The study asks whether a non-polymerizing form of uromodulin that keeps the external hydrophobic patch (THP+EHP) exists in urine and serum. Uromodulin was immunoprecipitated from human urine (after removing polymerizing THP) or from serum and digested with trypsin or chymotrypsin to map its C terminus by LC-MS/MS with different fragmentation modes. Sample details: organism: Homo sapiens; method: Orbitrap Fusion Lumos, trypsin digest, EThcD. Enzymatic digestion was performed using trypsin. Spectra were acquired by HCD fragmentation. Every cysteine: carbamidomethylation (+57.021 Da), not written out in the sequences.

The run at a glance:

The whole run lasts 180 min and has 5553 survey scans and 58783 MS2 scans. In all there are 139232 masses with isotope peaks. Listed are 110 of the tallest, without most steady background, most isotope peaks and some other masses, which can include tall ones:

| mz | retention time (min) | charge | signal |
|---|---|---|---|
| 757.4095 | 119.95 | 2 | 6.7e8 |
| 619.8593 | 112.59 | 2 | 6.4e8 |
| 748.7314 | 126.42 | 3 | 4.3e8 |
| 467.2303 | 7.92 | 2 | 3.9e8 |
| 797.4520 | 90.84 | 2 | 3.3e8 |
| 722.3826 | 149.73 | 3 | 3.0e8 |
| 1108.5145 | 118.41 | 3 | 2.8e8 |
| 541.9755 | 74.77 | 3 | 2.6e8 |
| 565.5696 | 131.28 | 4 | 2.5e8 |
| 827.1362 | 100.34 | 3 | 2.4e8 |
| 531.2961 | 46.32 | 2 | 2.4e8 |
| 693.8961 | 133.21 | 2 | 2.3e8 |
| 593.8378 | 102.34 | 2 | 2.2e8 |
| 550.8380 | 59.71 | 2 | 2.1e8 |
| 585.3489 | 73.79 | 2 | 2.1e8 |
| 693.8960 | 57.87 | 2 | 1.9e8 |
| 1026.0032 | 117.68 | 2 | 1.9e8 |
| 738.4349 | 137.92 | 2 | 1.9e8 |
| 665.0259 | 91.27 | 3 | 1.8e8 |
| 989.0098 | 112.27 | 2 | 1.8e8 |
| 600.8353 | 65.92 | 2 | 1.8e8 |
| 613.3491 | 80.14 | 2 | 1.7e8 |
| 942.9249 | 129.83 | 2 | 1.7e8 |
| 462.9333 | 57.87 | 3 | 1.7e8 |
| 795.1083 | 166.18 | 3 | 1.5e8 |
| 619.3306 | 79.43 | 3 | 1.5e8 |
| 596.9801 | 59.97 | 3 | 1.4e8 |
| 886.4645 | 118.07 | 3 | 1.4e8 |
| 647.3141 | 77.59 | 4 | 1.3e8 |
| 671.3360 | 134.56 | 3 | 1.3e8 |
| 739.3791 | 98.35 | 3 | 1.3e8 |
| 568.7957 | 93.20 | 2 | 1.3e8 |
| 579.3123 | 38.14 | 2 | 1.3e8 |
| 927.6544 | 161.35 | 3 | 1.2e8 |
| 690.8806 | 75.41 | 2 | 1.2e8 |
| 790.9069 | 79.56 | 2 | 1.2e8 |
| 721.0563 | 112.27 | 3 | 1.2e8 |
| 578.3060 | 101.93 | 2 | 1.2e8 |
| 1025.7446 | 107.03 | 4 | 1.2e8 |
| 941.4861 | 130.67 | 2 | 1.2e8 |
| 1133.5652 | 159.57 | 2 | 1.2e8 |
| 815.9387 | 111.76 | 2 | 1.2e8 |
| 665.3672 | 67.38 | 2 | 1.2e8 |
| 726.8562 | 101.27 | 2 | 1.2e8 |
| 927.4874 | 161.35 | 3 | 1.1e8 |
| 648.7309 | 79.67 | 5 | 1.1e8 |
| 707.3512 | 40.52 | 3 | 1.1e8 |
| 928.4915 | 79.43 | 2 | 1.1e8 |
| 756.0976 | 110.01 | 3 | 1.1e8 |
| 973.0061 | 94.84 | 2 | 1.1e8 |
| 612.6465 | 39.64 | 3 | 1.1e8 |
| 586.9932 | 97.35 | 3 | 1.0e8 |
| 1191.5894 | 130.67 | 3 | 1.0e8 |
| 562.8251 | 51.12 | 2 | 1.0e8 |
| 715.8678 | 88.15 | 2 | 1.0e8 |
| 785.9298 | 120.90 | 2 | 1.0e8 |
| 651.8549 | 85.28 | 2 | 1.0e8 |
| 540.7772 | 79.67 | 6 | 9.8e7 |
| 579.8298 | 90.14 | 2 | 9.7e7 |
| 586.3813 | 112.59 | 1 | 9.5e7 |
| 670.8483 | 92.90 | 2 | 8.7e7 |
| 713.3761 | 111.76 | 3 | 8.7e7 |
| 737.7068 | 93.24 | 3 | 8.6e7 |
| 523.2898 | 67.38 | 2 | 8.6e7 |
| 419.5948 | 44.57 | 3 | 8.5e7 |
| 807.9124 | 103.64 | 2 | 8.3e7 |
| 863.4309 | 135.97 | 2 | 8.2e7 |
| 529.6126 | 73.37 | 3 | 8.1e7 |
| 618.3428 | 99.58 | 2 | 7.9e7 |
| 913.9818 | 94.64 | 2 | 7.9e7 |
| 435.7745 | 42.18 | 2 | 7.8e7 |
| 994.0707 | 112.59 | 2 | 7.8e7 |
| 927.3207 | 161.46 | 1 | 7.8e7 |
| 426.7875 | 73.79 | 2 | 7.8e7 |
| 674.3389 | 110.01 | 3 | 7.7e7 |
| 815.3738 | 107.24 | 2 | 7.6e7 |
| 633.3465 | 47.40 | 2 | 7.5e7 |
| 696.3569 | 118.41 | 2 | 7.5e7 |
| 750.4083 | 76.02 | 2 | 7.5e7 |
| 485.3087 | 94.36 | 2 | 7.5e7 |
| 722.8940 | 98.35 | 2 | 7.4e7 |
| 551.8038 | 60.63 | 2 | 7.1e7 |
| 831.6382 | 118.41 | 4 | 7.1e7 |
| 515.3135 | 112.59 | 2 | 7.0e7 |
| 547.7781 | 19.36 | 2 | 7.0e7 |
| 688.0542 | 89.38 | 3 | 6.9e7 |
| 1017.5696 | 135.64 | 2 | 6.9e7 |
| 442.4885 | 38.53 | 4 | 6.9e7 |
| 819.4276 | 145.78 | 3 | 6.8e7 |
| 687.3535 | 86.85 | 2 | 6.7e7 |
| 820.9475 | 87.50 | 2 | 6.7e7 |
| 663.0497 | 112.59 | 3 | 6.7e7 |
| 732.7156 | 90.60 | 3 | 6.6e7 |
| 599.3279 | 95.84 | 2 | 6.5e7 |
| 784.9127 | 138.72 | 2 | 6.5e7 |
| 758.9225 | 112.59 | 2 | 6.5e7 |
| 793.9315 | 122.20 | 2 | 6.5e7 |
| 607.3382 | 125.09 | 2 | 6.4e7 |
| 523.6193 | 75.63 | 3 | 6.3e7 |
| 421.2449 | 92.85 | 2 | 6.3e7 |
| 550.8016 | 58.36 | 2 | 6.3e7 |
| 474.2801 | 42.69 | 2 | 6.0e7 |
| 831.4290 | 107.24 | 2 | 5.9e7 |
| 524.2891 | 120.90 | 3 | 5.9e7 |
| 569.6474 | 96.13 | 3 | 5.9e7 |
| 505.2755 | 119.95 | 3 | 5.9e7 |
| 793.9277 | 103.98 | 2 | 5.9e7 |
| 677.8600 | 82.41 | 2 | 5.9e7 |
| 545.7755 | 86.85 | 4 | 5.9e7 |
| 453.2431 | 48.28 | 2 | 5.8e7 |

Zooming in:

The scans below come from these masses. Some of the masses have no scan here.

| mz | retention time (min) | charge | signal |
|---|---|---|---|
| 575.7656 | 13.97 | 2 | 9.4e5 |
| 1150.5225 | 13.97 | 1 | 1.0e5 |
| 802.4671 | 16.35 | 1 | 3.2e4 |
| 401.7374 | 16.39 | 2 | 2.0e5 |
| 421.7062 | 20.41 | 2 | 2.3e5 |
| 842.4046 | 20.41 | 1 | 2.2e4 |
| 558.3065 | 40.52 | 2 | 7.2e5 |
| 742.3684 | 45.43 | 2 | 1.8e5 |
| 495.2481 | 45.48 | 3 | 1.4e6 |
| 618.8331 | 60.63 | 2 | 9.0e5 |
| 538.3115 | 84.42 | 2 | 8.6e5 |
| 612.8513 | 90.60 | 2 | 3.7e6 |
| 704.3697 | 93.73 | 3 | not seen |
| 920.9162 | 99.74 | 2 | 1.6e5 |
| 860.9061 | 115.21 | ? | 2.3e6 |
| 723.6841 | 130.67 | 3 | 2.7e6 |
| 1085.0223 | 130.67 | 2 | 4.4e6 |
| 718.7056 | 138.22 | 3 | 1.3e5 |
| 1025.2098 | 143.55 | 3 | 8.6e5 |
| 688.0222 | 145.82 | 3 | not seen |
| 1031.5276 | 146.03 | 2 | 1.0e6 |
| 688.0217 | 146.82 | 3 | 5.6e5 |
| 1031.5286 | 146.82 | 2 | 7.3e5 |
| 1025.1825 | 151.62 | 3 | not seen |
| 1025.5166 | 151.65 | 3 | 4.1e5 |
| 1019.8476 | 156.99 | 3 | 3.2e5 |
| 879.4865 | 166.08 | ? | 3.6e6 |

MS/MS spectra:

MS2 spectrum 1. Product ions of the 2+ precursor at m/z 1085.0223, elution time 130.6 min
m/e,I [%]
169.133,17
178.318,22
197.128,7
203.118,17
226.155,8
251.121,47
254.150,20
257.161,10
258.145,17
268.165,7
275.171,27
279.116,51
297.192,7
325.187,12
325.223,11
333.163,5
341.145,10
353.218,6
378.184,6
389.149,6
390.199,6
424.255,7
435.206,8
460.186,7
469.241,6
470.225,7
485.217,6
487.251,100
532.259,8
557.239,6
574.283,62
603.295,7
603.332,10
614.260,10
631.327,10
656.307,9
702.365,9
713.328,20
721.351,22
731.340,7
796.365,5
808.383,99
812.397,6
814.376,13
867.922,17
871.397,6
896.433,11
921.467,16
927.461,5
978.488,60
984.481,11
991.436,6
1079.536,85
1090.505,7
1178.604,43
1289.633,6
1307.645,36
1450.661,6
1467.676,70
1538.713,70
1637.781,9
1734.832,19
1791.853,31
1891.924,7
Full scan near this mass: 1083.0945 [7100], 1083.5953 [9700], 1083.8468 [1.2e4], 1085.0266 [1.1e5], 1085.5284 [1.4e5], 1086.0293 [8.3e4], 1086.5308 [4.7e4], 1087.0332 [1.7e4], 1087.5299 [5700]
Fragment assignments: 169.13 PV-CO internal, 197.13 PV internal, 251.12 a2, 254.15 VGP internal, 257.16 y2-H2O, 258.15 y2-NH3, 268.17 PVA internal, 275.17 y2, 279.12 b2, 325.19 GPVA internal, 341.15 PDQ internal, 353.22 VGPV internal, 378.18 b3, 389.15 CEV internal, 390.20 y3, 435.21 b4, 460.19 VACE internal, 469.24 y4-H2O, 470.23 y4-NH3, 487.25 y4, 532.26 b5, 557.24 PVACE internal, 574.28 y5, 603.33 a6, 631.33 b6, 656.31 PVACEV internal, 702.37 b7, 721.35 y6, 808.38 y7, 867.92 y16^2, 896.43 y17^2, 921.47 y8, 978.49 y9, 991.44 b9, 1079.54 y10, 1090.51 b10, 1178.60 y11, 1289.63 y12-H2O, 1307.65 y12, 1450.66 y13-NH3, 1467.68 y13, 1538.71 y14, 1637.78 y15, 1734.83 y16, 1791.85 y17
Proposed peptide: FMVGPVACEVTGISFSPDQK (99%)

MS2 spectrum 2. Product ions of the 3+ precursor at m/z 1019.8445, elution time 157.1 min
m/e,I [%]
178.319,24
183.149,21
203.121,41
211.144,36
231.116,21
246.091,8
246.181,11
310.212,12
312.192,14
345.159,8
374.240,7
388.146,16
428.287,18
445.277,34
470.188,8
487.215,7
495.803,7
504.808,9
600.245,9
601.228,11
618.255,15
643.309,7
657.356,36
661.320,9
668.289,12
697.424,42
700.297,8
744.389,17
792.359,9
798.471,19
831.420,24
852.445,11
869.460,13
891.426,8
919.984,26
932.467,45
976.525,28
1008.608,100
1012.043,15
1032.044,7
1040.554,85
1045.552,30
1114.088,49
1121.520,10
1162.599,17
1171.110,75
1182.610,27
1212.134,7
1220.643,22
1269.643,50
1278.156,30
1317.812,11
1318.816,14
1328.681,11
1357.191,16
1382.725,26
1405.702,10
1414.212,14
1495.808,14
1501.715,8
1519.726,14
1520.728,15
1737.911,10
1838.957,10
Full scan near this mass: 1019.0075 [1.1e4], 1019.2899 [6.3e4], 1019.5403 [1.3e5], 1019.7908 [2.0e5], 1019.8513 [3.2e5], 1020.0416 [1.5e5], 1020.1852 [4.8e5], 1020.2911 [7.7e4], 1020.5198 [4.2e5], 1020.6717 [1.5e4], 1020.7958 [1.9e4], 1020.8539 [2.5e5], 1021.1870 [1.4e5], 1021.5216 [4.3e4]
Fragment assignments: 203.12 a2, 231.12 b2, 246.09 MN internal, 246.18 y2, 345.16 b3, 374.24 y3, 388.15 NGTD internal, 445.28 y4, 600.25 b6-H2O, 601.23 b6-NH3, 618.26 b6, 657.36 y6, 700.30 b7-NH3, 744.39 y7, 831.42 y8, 869.46 y16^2, 919.98 y17^2, 932.47 y9, 976.53 y18^2, 1012.04 y19^2, 1032.04 y20-NH3^2, 1040.55 y20^2, 1045.55 y10, 1114.09 y21^2, 1162.60 y22-NH3^2, 1171.11 y22^2, 1182.61 y11, 1212.13 y23-NH3^2, 1220.64 y23^2, 1269.64 y12, 1278.16 y24^2, 1328.68 y25^2, 1357.19 y26^2, 1382.73 y13, 1405.70 y27-NH3^2, 1414.21 y27^2, 1495.81 y14, 1737.91 y16, 1838.96 y17
Proposed peptide: VMNGTDVNFGALTNQLLSHLTSSPDAQVK (99%)

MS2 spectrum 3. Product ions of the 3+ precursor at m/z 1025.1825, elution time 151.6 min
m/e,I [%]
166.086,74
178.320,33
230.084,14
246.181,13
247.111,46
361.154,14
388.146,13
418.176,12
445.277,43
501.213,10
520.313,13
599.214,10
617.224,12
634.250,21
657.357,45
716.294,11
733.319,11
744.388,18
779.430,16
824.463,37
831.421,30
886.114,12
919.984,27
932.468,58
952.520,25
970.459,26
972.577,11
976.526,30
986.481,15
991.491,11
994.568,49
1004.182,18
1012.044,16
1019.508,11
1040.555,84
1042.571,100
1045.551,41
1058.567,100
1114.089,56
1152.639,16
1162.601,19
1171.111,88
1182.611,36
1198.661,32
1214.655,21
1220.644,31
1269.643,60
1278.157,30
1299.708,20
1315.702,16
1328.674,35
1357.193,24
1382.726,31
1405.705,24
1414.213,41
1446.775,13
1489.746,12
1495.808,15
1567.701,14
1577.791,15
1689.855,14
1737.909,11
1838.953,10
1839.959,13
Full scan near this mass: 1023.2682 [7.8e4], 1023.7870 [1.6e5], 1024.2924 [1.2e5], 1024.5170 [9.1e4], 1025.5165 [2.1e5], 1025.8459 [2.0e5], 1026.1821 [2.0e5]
Compared with scan 2, this peptide measures about 16.01 Da heavier. Recurring here: that scan's y20^2, y21^2, y22^2, y23^2, y24^2, y25^2, y26^2 and y27^2.
Fragment assignments: 246.18 y2, 247.11 b2, 361.15 b3, 388.15 NGTD internal, 418.18 b4, 445.28 y4, 501.21 b5-H2O, 617.22 b6-NH3, 634.25 b6, 657.36 y6, 716.29 b7-NH3, 733.32 b7, 744.39 y7, 831.42 y8, 919.98 y17^2, 932.47 y9, 976.53 y18^2, 1012.04 y19^2, 1019.51 precursor-NH3^3, 1040.56 y20^2, 1045.55 y10, 1114.09 y21^2, 1162.60 y22-NH3^2, 1171.11 y22^2, 1182.61 y11, 1220.64 y23^2, 1269.64 y12, 1278.16 y24^2, 1328.67 y25^2, 1357.19 y26^2, 1382.73 y13, 1405.71 y27-NH3^2, 1414.21 y27^2, 1495.81 y14, 1737.91 y16, 1838.95 y17, 1839.96 y17 13C
Proposed peptide: VM[Oxidation]NGTDVNFGALTNQLLSHLTSSPDAQVK (99%)

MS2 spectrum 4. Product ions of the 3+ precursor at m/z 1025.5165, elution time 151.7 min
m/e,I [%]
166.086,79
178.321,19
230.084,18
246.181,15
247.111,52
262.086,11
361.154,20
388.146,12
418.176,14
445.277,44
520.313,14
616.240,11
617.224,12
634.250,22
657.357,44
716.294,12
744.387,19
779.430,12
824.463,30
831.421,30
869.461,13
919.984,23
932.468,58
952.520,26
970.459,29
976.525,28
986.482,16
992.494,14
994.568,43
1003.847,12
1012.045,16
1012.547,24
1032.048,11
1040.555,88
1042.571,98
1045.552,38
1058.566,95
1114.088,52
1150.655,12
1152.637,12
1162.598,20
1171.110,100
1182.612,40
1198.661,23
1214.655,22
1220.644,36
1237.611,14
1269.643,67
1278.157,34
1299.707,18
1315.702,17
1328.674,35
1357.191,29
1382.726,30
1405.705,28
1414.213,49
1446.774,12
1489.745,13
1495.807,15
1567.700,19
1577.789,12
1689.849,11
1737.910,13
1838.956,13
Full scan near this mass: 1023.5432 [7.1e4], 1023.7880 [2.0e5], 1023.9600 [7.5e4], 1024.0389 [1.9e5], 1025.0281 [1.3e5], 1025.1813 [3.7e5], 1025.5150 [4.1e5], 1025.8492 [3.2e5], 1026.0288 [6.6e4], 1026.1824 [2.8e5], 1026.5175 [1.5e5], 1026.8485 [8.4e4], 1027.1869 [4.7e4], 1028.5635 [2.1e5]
Fragment assignments: 246.18 y2, 247.11 b2, 262.09 M[Oxidation]N internal, 361.15 b3, 388.15 NGTD internal, 418.18 b4, 445.28 y4, 616.24 b6-H2O, 617.22 b6-NH3, 634.25 b6, 657.36 y6, 716.29 b7-NH3, 744.39 y7, 831.42 y8, 869.46 y16^2, 919.98 y17^2, 932.47 y9, 976.53 y18^2, 1003.85 precursor-CH4SO^3, 1012.05 y19^2, 1012.55 y19^2 13C, 1032.05 y20-NH3^2, 1040.56 y20^2, 1045.55 y10, 1114.09 y21^2, 1162.60 y22-NH3^2, 1171.11 y22^2, 1182.61 y11, 1220.64 y23^2, 1269.64 y12, 1278.16 y24^2, 1328.67 y25^2, 1357.19 y26^2, 1382.73 y13, 1405.71 y27-NH3^2, 1414.21 y27^2, 1495.81 y14, 1737.91 y16, 1838.96 y17
Proposed peptide: VM[Oxidation]NGTDVNFGALTNQLLSHLTSSPDAQVK via the M+1 peak (99%)

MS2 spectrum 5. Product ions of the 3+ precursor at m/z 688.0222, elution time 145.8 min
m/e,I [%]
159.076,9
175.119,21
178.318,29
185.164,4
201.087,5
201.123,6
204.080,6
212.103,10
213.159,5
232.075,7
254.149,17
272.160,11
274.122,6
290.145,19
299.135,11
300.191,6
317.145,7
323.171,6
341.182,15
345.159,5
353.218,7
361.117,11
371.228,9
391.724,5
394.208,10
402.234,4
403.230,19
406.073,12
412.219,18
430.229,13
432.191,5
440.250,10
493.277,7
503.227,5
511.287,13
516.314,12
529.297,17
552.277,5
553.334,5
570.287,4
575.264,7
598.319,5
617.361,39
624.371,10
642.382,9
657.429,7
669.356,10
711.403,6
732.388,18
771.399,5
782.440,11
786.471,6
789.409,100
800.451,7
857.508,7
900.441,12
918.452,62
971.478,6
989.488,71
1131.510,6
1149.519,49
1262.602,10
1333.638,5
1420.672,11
Fragment assignments: 159.08 b2, 175.12 y1, 185.16 LV-CO internal, 201.09 AE internal, 201.12 SL internal, 204.08 CA-CO internal, 212.10 b3-H2O, 213.16 LV internal, 232.08 CA internal, 254.15 ASL-H2O internal, 272.16 ASL internal, 274.12 LC internal, 290.15 y2, 299.14 b4-H2O, 300.19 SLV internal, 317.15 b4, 345.16 ALC internal, 361.12 CAE internal, 371.23 ASLV internal, 402.23 a5, 403.23 y3, 412.22 b5-H2O, 430.23 b5, 432.19 SALC internal, 511.29 b6-H2O, 516.31 y4, 529.30 b6, 575.26 y10^2, 617.36 y5, 624.37 b7-H2O, 642.38 b7, 711.40 b8-H2O, 732.39 y6, 771.40 y7-H2O, 782.44 b9-H2O, 789.41 y7, 800.45 b9, 900.44 y8-H2O, 918.45 y8, 971.48 y9-H2O, 989.49 y9, 1131.51 y10-H2O, 1149.52 y10, 1262.60 y11, 1333.64 y12, 1420.67 y13
Proposed peptide: ASASLVISALCAEGDTLIDR (99%)

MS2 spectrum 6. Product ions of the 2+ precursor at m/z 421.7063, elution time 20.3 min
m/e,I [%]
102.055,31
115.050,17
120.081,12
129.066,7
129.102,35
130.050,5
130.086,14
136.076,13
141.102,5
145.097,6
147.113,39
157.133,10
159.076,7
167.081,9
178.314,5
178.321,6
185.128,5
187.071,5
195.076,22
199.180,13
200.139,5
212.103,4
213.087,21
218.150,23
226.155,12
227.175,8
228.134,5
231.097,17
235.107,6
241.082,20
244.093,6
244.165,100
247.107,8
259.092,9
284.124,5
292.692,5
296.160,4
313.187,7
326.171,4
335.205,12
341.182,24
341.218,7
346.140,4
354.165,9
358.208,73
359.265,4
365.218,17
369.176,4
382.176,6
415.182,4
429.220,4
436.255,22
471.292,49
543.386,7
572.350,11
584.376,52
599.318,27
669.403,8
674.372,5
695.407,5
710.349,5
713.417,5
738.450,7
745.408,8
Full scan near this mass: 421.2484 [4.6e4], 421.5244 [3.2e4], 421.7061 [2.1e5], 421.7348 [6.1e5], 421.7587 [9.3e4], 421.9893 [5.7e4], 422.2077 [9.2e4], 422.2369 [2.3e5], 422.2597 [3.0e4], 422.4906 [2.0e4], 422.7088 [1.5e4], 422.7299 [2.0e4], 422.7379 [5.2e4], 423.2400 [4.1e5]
Fragment assignments: 102.06 imm E, 115.05 b2, 120.08 imm F, 129.10 y1-H2O, 130.09 y1-NH3, 136.08 imm Y, 147.11 y1, 200.14 y2-H2O, 218.15 y2, 244.09 b3, 365.22 y3, 382.18 YAF internal, 436.26 y4, 599.32 y5, 710.35 y6-H2O
Proposed peptide: GGEYAFAK (99%)
Likely interfering peptide: EELINPK (2+, m/z 421.74): 244.17 y2, 259.09 b2, 358.21 y3, 471.29 y4, 584.38 y5, 713.42 y6

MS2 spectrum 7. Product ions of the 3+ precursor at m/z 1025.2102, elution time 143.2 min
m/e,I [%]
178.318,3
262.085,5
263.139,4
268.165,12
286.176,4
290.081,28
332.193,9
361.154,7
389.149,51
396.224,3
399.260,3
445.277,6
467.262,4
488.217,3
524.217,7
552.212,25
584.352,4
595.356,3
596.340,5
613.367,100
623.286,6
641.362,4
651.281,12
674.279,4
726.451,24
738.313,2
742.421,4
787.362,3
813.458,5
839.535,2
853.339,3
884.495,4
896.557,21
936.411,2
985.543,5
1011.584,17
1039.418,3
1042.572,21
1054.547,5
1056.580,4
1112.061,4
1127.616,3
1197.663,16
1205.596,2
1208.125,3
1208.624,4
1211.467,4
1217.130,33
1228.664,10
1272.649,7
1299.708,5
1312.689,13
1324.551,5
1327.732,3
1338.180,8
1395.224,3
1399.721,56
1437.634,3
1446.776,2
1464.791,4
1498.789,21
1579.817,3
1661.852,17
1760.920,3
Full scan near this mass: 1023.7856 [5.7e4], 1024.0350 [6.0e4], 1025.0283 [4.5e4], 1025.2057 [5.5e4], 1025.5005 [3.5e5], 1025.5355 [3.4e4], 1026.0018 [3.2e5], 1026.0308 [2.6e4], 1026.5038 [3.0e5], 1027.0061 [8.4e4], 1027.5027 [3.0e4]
Fragment assignments: 268.17 b3-H2O, 286.18 b3, 399.26 b4, 584.35 y5, 641.36 b6, 742.42 y7, 813.46 y8, 884.50 y9, 985.54 y10, 1054.55 y20^2, 1056.58 y11, 1112.06 y21^2, 1127.62 y12, 1208.13 y23-H2O^2, 1208.62 y23-NH3^2, 1217.13 y23^2, 1228.66 y13, 1272.65 y24-NH3^2, 1327.73 y14, 1338.18 y25^2, 1446.78 y15-H2O, 1464.79 y15, 1579.82 y16
Proposed peptide: ATLLNQPIDWTQLDHVTAATAASAPQLAR (99%)
Likely interfering peptide: CEVYVSDWDGIIPALNAK (2+, m/z 1025.50): 290.08 b2, 332.19 y3, 389.15 b3, 445.28 y4, 552.21 b4, 613.37 y6, 651.28 b5, 726.45 y7, 738.31 b6, 839.54 y8, 853.34 b7, 896.56 y9, 1011.58 y10, 1039.42 b8, 1197.66 y11, 1211.47 b10, 1312.69 y12, 1324.55 b11, 1399.72 y13, 1437.63 b12, 1498.79 y14, 1661.85 y15, 1760.92 y16

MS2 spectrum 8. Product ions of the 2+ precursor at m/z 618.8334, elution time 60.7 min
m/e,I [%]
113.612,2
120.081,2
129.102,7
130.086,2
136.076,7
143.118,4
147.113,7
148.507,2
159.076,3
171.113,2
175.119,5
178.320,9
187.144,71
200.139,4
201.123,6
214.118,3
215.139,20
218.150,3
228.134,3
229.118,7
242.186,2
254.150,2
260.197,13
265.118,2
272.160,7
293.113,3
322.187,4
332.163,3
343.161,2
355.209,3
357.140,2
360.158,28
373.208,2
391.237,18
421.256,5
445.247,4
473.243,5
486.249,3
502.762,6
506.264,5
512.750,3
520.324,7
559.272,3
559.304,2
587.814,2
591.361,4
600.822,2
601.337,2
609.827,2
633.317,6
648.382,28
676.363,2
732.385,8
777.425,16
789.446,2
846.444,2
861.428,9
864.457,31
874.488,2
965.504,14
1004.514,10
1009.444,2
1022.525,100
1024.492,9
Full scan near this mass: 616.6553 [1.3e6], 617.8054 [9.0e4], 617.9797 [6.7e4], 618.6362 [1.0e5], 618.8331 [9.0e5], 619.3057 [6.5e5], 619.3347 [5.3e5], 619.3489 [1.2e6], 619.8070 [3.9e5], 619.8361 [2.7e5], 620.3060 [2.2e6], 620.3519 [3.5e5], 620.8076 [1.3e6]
Fragment assignments: 120.08 imm F, 143.12 LG-CO internal, 159.08 GT internal, 171.11 LG internal, 175.12 y1, 187.14 a2, 215.14 b2, 228.13 GAV internal, 254.15 b3-H2O, 272.16 b3, 322.19 y2, 373.21 b4, 421.26 y3, 502.76 y10-H2O^2, 520.32 y4, 559.30 y11-H2O^2, 591.36 y5, 609.83 precursor-H2O^2, 648.38 y6, 777.43 y7, 846.44 y8-H2O, 864.46 y8, 965.50 y9, 1004.51 y10-H2O, 1022.53 y10
Proposed peptide: TLGTSEGAVVFR (99%)

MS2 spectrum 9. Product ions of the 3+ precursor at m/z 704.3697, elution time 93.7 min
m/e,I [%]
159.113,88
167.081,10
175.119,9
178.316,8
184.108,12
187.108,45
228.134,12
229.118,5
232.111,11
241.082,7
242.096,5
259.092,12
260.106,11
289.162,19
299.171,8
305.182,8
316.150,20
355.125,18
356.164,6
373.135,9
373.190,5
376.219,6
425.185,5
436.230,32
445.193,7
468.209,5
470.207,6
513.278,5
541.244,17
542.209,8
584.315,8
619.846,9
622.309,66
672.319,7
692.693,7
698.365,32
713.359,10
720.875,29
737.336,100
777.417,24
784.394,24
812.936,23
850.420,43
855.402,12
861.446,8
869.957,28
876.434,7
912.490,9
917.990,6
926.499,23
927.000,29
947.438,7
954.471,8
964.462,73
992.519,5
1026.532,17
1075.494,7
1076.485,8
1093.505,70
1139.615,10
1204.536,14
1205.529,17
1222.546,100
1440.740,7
Fragment assignments: 232.11 a2, 242.10 b2-H2O, 260.11 b2, 299.17 LNA internal, 305.18 y3, 356.16 b3-NH3, 373.19 b3, 376.22 y4, 470.21 b4-NH3, 513.28 y5, 541.24 b5-NH3, 584.32 y6, 619.85 y12^2, 698.37 precursor-H2O^3, 713.36 y7, 720.88 y14^2, 777.42 y15^2, 784.39 y8, 812.94 y16^2, 855.40 b8-H2O, 861.45 y17-NH3^2, 869.96 y17^2, 912.49 y9, 917.99 y18-NH3^2, 926.50 y18^2, 927.00 y18^2 13C, 954.47 b9-H2O, 1026.53 y10, 1139.62 y11, 1440.74 y14
Proposed peptide: QMLNALSDVLNKAEAHASAK (99%)
Likely interfering peptide: SVEENLDWFNR (2+, m/z 704.83): 175.12 y1, 187.11 b2, 289.16 y2, 316.15 b3, 436.23 y3, 445.19 b4, 622.31 y4, 672.32 b6, 737.34 y5, 850.42 y6, 964.46 y7, 1093.51 y8, 1222.55 y9

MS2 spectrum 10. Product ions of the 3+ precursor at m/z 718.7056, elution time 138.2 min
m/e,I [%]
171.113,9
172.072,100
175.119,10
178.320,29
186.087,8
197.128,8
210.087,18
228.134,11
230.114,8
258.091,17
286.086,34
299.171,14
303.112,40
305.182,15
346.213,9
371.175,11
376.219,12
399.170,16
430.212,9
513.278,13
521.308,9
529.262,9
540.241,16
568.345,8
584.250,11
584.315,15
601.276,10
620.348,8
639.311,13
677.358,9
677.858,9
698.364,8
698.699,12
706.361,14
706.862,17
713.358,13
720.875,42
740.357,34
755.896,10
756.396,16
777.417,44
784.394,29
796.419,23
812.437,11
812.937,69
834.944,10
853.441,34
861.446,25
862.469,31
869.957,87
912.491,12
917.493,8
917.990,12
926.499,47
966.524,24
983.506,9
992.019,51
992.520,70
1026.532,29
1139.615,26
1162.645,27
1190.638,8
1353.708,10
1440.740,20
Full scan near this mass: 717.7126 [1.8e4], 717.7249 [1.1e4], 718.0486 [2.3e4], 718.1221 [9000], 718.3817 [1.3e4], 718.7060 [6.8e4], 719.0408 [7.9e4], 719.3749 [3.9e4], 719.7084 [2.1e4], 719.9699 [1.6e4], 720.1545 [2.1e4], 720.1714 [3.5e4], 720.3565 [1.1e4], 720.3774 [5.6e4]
Compared with scan 9, this peptide measures about 43.01 Da heavier. Shared peaks include scan 9's y10, y11, y14, y14^2, y15^2, y16^2, y17^2 and y18^2. Moved by the same mass: that scan's b2 to 303.11.
Fragment assignments: 172.07 b1, 186.09 NA internal, 228.13 LN internal, 230.11 ASA internal, 286.09 b2-NH3, 299.17 LNA internal, 303.11 b2, 305.18 y3, 376.22 y4, 399.17 b3-NH3, 430.21 MLNA internal, 513.28 y5, 584.25 b5-NH3, 584.32 y6, 601.28 b5, 677.36 y13^2, 677.86 y13^2 13C, 713.36 y7, 720.88 y14^2, 777.42 y15^2, 784.39 y8, 812.94 y16^2, 861.45 y17-NH3^2, 869.96 y17^2, 912.49 y9, 917.49 y18-H2O^2, 917.99 y18-NH3^2, 926.50 y18^2, 983.51 y19-NH3^2, 992.02 y19^2, 992.52 y19^2 13C, 1026.53 y10, 1139.62 y11, 1353.71 y13, 1440.74 y14
Proposed peptide: [Carbamyl]-QMLNALSDVLNKAEAHASAK (80%)

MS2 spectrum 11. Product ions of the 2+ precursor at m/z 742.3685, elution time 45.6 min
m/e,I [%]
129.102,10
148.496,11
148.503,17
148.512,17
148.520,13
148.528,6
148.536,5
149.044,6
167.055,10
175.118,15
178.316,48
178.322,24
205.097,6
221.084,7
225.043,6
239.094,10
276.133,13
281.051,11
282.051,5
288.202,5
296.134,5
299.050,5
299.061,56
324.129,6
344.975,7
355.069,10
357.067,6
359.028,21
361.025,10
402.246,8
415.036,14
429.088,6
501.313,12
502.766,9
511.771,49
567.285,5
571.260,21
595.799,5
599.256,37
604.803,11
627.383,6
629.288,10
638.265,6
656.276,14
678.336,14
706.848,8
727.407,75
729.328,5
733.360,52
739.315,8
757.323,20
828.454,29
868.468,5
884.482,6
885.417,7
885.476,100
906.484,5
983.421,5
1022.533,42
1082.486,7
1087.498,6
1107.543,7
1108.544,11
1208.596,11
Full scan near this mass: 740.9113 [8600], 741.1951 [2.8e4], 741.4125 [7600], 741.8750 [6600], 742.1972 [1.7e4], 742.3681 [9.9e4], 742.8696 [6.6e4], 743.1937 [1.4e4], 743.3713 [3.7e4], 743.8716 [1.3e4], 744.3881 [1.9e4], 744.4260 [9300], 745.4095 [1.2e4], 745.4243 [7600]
Fragment assignments: 175.12 y1, 205.10 GF internal, 276.13 b3, 288.20 y2, 296.13 HGT internal, 324.13 GEH internal, 402.25 y3, 501.31 y4, 502.77 y9-H2O^2, 511.77 y9^2, 567.29 y10-H2O^2, 571.26 a6, 595.80 y11-H2O^2, 599.26 b6, 604.80 y11^2, 638.27 b7-H2O, 656.28 b7, 678.34 y12^2, 706.85 y13^2, 727.41 y6, 729.33 a8, 733.36 precursor-H2O^2, 739.32 b8-H2O, 757.32 b8, 828.45 y7, 885.48 y8, 983.42 b10, 1022.53 y9, 1082.49 b11, 1208.60 y11
Proposed peptide: AGFGEHGTPEVNIR (99%)

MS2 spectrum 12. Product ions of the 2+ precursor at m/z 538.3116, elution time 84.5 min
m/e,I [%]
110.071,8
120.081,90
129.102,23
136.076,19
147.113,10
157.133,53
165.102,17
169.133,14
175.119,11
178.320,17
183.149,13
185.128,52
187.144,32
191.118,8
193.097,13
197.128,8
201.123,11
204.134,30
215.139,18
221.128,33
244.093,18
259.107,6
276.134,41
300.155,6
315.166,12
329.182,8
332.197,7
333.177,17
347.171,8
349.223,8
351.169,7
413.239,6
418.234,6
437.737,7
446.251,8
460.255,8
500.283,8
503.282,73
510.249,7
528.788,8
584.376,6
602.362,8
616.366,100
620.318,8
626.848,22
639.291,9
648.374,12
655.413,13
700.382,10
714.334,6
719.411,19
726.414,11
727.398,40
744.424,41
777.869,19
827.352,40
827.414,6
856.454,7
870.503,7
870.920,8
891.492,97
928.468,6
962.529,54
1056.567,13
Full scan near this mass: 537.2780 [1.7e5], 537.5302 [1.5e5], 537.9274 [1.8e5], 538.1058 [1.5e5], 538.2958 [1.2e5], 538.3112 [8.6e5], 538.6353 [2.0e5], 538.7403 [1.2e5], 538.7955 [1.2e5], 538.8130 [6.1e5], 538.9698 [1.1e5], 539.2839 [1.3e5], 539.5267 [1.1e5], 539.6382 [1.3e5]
Fragment assignments: 120.08 imm F, 129.10 y1-H2O, 147.11 y1, 157.13 a2, 185.13 b2, 204.13 y2, 276.13 FQ internal, 300.16 GLE internal, 315.17 y3-H2O, 332.20 b3, 333.18 y3, 347.17 AFQ internal, 413.24 LGLE internal, 437.74 y8-NH3^2, 446.25 y8^2, 460.26 b4, 503.28 y5, 616.37 y6, 726.41 b7-NH3, 727.40 y7-NH3, 744.42 y7, 891.49 y8, 962.53 y9
Proposed peptide: LAFQLGLEGK (99%)

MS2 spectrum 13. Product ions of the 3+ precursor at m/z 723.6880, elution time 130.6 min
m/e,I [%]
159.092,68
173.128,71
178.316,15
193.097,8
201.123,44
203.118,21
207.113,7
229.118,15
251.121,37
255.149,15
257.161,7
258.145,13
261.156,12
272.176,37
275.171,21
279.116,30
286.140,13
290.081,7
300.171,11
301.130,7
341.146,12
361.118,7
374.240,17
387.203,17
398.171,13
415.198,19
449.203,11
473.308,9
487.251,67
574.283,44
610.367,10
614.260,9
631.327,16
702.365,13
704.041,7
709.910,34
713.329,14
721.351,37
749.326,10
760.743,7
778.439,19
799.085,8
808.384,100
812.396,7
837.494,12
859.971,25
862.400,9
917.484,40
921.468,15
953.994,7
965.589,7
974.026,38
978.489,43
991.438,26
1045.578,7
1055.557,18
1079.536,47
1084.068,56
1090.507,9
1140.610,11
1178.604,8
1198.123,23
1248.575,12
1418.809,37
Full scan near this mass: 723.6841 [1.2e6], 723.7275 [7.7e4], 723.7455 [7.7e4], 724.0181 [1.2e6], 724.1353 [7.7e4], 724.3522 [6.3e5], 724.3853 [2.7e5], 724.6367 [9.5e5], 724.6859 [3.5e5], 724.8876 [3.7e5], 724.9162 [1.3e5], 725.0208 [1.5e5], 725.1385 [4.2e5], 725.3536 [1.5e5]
The same neutral mass as scan 1, in a different charge state and at about the same time. Shared peaks include scan 1's y4, y5, y6, y7, y8, y9, y10 and y11.
Fragment assignments: 251.12 a2, 257.16 y2-H2O, 258.15 y2-NH3, 275.17 y2, 279.12 b2, 341.15 PDQ internal, 361.12 ACE internal, 487.25 y4, 574.28 y5, 631.33 b6, 702.37 b7, 721.35 y6, 808.38 y7, 862.40 b8, 921.47 y8, 978.49 y9, 991.44 b9, 1079.54 y10, 1090.51 b10, 1178.60 y11, 1248.58 b12
Proposed peptide: FMVGPVACEVTGISFSPDQK (85%)

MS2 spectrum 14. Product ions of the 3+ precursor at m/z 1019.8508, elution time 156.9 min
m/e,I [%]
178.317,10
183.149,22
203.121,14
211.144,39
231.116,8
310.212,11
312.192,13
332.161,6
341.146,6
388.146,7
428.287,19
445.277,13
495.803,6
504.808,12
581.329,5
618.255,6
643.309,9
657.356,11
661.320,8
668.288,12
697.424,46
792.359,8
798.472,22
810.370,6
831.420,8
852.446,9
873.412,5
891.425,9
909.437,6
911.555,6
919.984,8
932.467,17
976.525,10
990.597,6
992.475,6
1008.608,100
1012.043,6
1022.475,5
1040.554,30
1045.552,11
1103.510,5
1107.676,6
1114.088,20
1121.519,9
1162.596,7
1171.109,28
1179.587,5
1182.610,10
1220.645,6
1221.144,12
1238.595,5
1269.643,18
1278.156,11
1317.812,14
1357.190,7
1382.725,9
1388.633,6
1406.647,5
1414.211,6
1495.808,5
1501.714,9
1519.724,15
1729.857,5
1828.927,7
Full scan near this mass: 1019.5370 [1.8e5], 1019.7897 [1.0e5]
Same precursor as scan 2 and at about the same time. Recurring here: that scan's y19^2, y20^2, y21^2, y22^2, y23^2, y24^2, y26^2 and y27^2.
Fragment assignments: 203.12 a2, 231.12 b2, 388.15 NGTD internal, 445.28 y4, 618.26 b6, 657.36 y6, 831.42 y8, 919.98 y17^2, 932.47 y9, 976.53 y18^2, 1012.04 y19^2, 1040.55 y20^2, 1045.55 y10, 1114.09 y21^2, 1162.60 y22-NH3^2, 1171.11 y22^2, 1182.61 y11, 1220.65 y23^2, 1221.14 y23^2 13C, 1269.64 y12, 1278.16 y24^2, 1357.19 y26^2, 1382.73 y13, 1414.21 y27^2, 1495.81 y14
Proposed peptide: VMNGTDVNFGALTNQLLSHLTSSPDAQVK (99%)

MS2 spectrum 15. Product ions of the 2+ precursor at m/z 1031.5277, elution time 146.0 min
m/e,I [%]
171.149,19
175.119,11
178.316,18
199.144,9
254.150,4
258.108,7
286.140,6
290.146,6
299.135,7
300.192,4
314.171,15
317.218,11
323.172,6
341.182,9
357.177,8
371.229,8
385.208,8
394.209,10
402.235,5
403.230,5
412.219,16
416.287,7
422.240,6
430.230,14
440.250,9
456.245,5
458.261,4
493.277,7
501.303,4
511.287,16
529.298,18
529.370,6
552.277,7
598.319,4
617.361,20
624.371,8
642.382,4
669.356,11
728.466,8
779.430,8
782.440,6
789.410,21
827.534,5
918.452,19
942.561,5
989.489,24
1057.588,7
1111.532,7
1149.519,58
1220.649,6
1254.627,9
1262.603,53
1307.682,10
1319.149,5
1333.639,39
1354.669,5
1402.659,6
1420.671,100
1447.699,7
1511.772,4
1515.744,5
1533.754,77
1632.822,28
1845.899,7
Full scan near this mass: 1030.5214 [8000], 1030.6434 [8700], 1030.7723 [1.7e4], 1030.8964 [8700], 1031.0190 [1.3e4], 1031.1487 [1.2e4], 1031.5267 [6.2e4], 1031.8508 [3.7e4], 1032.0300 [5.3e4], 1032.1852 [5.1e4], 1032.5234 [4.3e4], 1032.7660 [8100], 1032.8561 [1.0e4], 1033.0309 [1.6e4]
Same neutral mass as scan 5, at another charge and at about the same time. The peaks in common include scan 5's y5, y7, y8, y9, y10, y11, y12 and y13.
Fragment assignments: 175.12 y1, 258.11 AEG internal, 290.15 y2, 299.14 b4-H2O, 300.19 SLV internal, 371.23 ASLV internal, 402.24 a5, 403.23 y3, 412.22 b5-H2O, 430.23 b5, 501.30 a6, 511.29 b6-H2O, 529.30 b6, 617.36 y5, 624.37 b7-H2O, 642.38 b7, 782.44 b9-H2O, 789.41 y7, 918.45 y8, 989.49 y9, 1149.52 y10, 1262.60 y11, 1333.64 y12, 1402.66 y13-H2O, 1420.67 y13, 1515.74 y14-H2O, 1533.75 y14, 1632.82 y15
Proposed peptide: ASASLVISALCAEGDTLIDR (99%)

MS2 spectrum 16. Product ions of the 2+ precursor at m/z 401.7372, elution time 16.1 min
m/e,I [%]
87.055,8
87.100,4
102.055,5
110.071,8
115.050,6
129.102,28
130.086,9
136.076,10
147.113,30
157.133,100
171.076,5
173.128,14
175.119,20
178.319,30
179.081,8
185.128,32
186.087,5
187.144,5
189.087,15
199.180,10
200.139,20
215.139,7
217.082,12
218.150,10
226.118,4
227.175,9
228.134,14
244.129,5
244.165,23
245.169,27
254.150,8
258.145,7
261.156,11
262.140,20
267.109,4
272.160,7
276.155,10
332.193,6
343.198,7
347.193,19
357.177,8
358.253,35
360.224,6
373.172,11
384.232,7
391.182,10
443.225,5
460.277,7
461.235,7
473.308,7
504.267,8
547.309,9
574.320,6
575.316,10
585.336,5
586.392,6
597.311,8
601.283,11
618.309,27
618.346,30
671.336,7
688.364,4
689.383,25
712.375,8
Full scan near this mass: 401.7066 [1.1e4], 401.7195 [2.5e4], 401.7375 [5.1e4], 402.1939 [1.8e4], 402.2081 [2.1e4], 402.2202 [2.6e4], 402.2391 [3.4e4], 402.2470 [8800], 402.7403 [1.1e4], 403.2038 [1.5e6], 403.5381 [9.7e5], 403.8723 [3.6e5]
Fragment assignments: 102.06 imm E, 129.10 y1-H2O, 130.09 y1-NH3, 147.11 y1, 157.13 a2, 185.13 b2, 254.15 ASI-H2O internal, 258.15 y2-H2O, 272.16 ASI internal, 276.16 y2, 343.20 b4, 347.19 y3, 460.28 y4, 547.31 y5, 618.35 y6, 689.38 y7
Proposed peptide: LAASIAEK (99%)

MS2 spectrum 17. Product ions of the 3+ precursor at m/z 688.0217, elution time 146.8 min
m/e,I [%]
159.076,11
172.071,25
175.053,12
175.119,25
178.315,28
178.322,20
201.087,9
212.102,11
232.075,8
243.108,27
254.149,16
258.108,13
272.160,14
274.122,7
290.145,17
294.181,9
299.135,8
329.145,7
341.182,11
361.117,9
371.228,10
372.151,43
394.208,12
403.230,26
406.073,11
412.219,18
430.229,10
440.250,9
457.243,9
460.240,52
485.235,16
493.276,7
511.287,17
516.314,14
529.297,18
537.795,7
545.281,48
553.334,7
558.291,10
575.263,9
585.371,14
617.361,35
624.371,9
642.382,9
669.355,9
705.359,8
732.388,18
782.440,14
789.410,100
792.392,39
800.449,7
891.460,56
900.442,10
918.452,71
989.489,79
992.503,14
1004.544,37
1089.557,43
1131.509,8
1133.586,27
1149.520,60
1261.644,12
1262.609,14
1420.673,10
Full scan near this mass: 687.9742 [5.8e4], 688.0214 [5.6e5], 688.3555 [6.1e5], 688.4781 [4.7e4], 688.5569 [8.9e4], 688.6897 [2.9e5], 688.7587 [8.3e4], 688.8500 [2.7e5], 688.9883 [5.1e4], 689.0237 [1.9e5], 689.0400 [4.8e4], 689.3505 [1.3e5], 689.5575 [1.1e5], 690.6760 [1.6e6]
The same precursor as scan 5. Recurring here: scan 5's y6, y7, y8, y9, y10, y10^2, y11 and y13.
Fragment assignments: 159.08 b2, 175.12 y1, 201.09 AE internal, 212.10 b3-H2O, 232.08 CA internal, 254.15 ASL-H2O internal, 258.11 AEG internal, 272.16 ASL internal, 274.12 LC internal, 290.15 y2, 299.14 b4-H2O, 361.12 CAE internal, 371.23 ASLV internal, 403.23 y3, 412.22 b5-H2O, 430.23 b5, 511.29 b6-H2O, 516.31 y4, 529.30 b6, 575.26 y10^2, 617.36 y5, 624.37 b7-H2O, 642.38 b7, 732.39 y6, 782.44 b9-H2O, 789.41 y7, 800.45 b9, 900.44 y8-H2O, 918.45 y8, 989.49 y9, 1131.51 y10-H2O, 1149.52 y10, 1262.61 y11, 1420.67 y13
Proposed peptide: ASASLVISALCAEGDTLIDR (99%)

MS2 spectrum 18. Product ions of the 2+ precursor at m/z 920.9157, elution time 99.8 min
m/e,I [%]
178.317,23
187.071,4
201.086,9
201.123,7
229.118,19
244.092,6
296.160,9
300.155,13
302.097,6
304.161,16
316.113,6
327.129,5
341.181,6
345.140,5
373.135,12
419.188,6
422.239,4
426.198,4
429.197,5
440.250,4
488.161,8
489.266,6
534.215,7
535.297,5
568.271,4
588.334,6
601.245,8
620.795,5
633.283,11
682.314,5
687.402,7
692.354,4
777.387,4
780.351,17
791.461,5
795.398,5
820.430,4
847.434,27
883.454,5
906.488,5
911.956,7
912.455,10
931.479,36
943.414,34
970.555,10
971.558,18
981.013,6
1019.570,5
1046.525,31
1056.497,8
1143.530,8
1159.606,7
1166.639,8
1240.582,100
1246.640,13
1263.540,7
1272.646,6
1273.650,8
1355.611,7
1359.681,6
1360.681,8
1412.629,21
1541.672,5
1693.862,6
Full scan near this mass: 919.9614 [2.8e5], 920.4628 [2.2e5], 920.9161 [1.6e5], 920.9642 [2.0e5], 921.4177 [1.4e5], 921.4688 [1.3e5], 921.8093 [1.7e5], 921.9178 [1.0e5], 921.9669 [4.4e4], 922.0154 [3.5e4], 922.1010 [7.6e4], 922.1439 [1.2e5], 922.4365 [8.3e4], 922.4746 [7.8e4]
Fragment assignments: none
Proposed peptide: unassigned

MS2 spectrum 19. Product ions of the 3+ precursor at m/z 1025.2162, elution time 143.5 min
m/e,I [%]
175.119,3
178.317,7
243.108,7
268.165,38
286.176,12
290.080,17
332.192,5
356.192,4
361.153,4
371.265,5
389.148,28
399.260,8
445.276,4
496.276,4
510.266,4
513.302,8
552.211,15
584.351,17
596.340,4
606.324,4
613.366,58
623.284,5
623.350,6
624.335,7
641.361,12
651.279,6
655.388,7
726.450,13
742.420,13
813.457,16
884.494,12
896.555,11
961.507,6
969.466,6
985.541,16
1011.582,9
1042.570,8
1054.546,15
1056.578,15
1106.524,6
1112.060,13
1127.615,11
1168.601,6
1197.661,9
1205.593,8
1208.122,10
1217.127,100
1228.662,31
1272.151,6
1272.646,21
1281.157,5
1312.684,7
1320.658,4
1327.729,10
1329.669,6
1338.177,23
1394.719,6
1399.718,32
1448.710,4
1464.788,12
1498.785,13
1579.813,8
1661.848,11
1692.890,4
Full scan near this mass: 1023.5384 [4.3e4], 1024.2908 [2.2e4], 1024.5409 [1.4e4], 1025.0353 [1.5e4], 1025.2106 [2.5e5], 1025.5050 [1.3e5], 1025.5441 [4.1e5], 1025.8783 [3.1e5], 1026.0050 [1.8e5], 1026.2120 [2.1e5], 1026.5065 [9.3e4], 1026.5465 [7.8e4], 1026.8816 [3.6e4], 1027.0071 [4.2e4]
Same precursor as scan 7 and at about the same time. The peaks in common include scan 7's y13, y14, y15, y16, y20^2, y21^2, y23^2 and y25^2.
Fragment assignments: 175.12 y1, 243.11 NQ internal, 268.17 b3-H2O, 286.18 b3, 356.19 LNQ internal, 371.27 a4, 399.26 b4, 496.28 b5-NH3, 513.30 b5, 584.35 y5, 606.32 y13-NH3^2, 613.37 a6, 623.35 b6-H2O, 624.34 b6-NH3, 641.36 b6, 655.39 y6, 742.42 y7, 813.46 y8, 884.49 y9, 961.51 y19^2, 985.54 y10, 1054.55 y20^2, 1056.58 y11, 1112.06 y21^2, 1127.62 y12, 1168.60 y22^2, 1208.12 y23-H2O^2, 1217.13 y23^2, 1228.66 y13, 1272.15 y24-H2O^2, 1272.65 y24-NH3^2, 1281.16 y24^2, 1327.73 y14, 1329.67 y25-NH3^2, 1338.18 y25^2, 1394.72 y26^2, 1464.79 y15, 1579.81 y16, 1692.89 y17
Proposed peptide: ATLLNQPIDWTQLDHVTAATAASAPQLAR (90%)

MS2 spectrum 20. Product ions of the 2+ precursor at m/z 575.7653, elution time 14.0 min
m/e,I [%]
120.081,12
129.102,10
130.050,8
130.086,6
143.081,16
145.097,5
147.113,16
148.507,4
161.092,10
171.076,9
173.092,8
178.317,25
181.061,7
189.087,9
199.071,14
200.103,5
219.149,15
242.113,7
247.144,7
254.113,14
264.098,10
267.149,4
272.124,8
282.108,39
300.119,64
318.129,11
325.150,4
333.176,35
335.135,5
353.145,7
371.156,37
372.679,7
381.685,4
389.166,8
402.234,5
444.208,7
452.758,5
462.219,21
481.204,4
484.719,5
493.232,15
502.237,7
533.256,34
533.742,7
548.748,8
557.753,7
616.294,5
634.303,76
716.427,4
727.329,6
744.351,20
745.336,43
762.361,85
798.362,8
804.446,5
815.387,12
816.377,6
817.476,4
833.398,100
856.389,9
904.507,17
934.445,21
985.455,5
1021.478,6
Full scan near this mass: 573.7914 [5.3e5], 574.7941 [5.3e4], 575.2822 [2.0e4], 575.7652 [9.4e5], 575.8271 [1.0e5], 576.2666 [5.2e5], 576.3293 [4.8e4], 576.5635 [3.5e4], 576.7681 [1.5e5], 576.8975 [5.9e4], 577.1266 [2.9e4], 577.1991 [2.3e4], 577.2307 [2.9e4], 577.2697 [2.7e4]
Fragment assignments: 129.10 y1-H2O, 130.05 b1, 130.09 y1-NH3, 145.10 TA-CO internal, 147.11 y1, 173.09 TA internal, 189.09 a2, 199.07 b2-H2O, 200.10 AQ internal, 300.12 b3-H2O, 318.13 b3, 333.18 y3, 371.16 b4-H2O, 372.68 y7-H2O^2, 381.69 y7^2, 389.17 b4, 444.21 y4-H2O, 462.22 y4, 502.24 y10-H2O^2, 533.26 y5, 616.29 y6-H2O, 634.30 y6, 744.35 y7-H2O, 745.34 y7-NH3, 762.36 y7, 815.39 y8-H2O, 816.38 y8-NH3, 833.40 y8, 934.45 y9, 1021.48 y10
Proposed peptide: [Acetyl]-SSTAQTAEGEK (99%)
Likely interfering peptide: FVSTSVKPTGK (2+, m/z 575.83): 247.14 b2, 402.23 y4, 716.43 y7, 817.48 y8, 904.51 y9

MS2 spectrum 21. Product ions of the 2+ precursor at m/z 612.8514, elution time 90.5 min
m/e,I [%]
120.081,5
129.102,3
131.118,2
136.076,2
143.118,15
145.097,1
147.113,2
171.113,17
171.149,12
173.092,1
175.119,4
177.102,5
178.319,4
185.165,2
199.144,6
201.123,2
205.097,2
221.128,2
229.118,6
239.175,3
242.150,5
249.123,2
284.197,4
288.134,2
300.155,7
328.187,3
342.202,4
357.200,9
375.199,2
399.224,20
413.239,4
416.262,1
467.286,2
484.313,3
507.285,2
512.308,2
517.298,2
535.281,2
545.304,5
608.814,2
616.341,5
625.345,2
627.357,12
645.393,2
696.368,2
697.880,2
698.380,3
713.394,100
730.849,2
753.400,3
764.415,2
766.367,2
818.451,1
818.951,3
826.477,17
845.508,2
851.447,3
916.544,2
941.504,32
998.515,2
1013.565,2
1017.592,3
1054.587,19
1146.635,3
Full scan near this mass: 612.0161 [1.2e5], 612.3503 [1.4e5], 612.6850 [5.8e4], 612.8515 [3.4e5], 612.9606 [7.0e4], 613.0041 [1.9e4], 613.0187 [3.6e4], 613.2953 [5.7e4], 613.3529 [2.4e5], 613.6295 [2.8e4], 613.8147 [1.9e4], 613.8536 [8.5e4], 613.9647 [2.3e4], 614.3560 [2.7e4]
Fragment assignments: 143.12 a2, 171.11 b2, 175.12 y1, 201.12 ID-CO internal, 229.12 ID internal, 242.15 AGL internal, 284.20 b3, 328.19 VID internal, 342.20 IDL internal, 357.20 y7^2, 375.20 y3, 399.22 b4, 484.31 a5, 512.31 b5, 545.30 y5, 616.34 y6, 696.37 y7-NH3, 713.39 y7, 826.48 y8, 941.50 y9, 1054.59 y10
Proposed peptide: AVIDLPAGLAER (99%)

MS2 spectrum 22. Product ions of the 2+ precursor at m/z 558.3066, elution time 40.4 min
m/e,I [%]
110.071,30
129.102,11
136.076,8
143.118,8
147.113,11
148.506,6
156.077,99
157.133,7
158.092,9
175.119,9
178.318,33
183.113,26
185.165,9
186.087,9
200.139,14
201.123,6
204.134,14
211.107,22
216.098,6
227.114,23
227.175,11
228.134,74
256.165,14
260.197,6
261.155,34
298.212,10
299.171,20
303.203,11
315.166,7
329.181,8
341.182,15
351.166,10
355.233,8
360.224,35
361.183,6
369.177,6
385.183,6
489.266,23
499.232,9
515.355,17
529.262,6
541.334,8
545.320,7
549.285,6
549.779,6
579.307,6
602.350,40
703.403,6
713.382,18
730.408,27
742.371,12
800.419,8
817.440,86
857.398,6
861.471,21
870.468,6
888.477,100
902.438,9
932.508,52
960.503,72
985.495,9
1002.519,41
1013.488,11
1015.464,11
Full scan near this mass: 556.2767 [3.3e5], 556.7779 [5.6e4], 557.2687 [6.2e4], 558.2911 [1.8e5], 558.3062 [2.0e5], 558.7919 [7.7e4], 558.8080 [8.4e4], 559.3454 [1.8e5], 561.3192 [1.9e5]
Fragment assignments: 129.10 y1-H2O, 147.11 y1, 158.09 NA-CO internal, 186.09 NA internal, 200.14 a2, 204.13 y2, 211.11 b2-NH3, 216.10 SQ internal, 228.13 b2, 261.16 y3, 299.17 b3, 329.18 SQL internal, 360.22 y4, 369.18 b4-NH3, 489.27 y5, 602.35 y6, 713.38 y7-NH3, 730.41 y7, 800.42 y8-NH3, 817.44 y8, 870.47 y9-H2O, 888.48 y9, 985.50 y10-NH3, 1002.52 y10
Proposed peptide: LNASQLEVGGK (99%)

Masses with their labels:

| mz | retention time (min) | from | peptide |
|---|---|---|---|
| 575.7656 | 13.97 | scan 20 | [Acetyl]-SSTAQTAEGEK |
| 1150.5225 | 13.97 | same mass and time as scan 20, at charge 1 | [Acetyl]-SSTAQTAEGEK |
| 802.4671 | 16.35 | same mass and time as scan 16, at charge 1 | LAASIAEK |
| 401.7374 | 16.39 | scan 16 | LAASIAEK |
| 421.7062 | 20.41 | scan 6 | GGEYAFAK |
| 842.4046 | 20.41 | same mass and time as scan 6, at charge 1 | GGEYAFAK |
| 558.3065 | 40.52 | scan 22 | LNASQLEVGGK |
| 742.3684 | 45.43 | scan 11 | AGFGEHGTPEVNIR |
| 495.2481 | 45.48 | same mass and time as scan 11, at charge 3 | AGFGEHGTPEVNIR |
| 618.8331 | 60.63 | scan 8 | TLGTSEGAVVFR |
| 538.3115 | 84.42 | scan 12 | LAFQLGLEGK |
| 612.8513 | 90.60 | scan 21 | AVIDLPAGLAER |
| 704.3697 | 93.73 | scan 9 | QMLNALSDVLNKAEAHASAK |
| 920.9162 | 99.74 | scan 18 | unassigned |
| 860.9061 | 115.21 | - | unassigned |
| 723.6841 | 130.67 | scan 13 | FMVGPVACEVTGISFSPDQK |
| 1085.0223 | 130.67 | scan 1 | FMVGPVACEVTGISFSPDQK |
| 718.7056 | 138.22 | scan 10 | [Carbamyl]-QMLNALSDVLNKAEAHASAK (uncertain) |
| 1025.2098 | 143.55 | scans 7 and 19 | ATLLNQPIDWTQLDHVTAATAASAPQLAR |
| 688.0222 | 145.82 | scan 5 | ASASLVISALCAEGDTLIDR |
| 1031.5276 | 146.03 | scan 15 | ASASLVISALCAEGDTLIDR |
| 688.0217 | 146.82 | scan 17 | ASASLVISALCAEGDTLIDR |
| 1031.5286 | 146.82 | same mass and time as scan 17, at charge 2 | ASASLVISALCAEGDTLIDR |
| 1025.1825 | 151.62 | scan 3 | VM[Oxidation]NGTDVNFGALTNQLLSHLTSSPDAQVK |
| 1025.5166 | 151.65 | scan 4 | VM[Oxidation]NGTDVNFGALTNQLLSHLTSSPDAQVK via the M+1 peak |
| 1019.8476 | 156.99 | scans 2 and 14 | VMNGTDVNFGALTNQLLSHLTSSPDAQVK |
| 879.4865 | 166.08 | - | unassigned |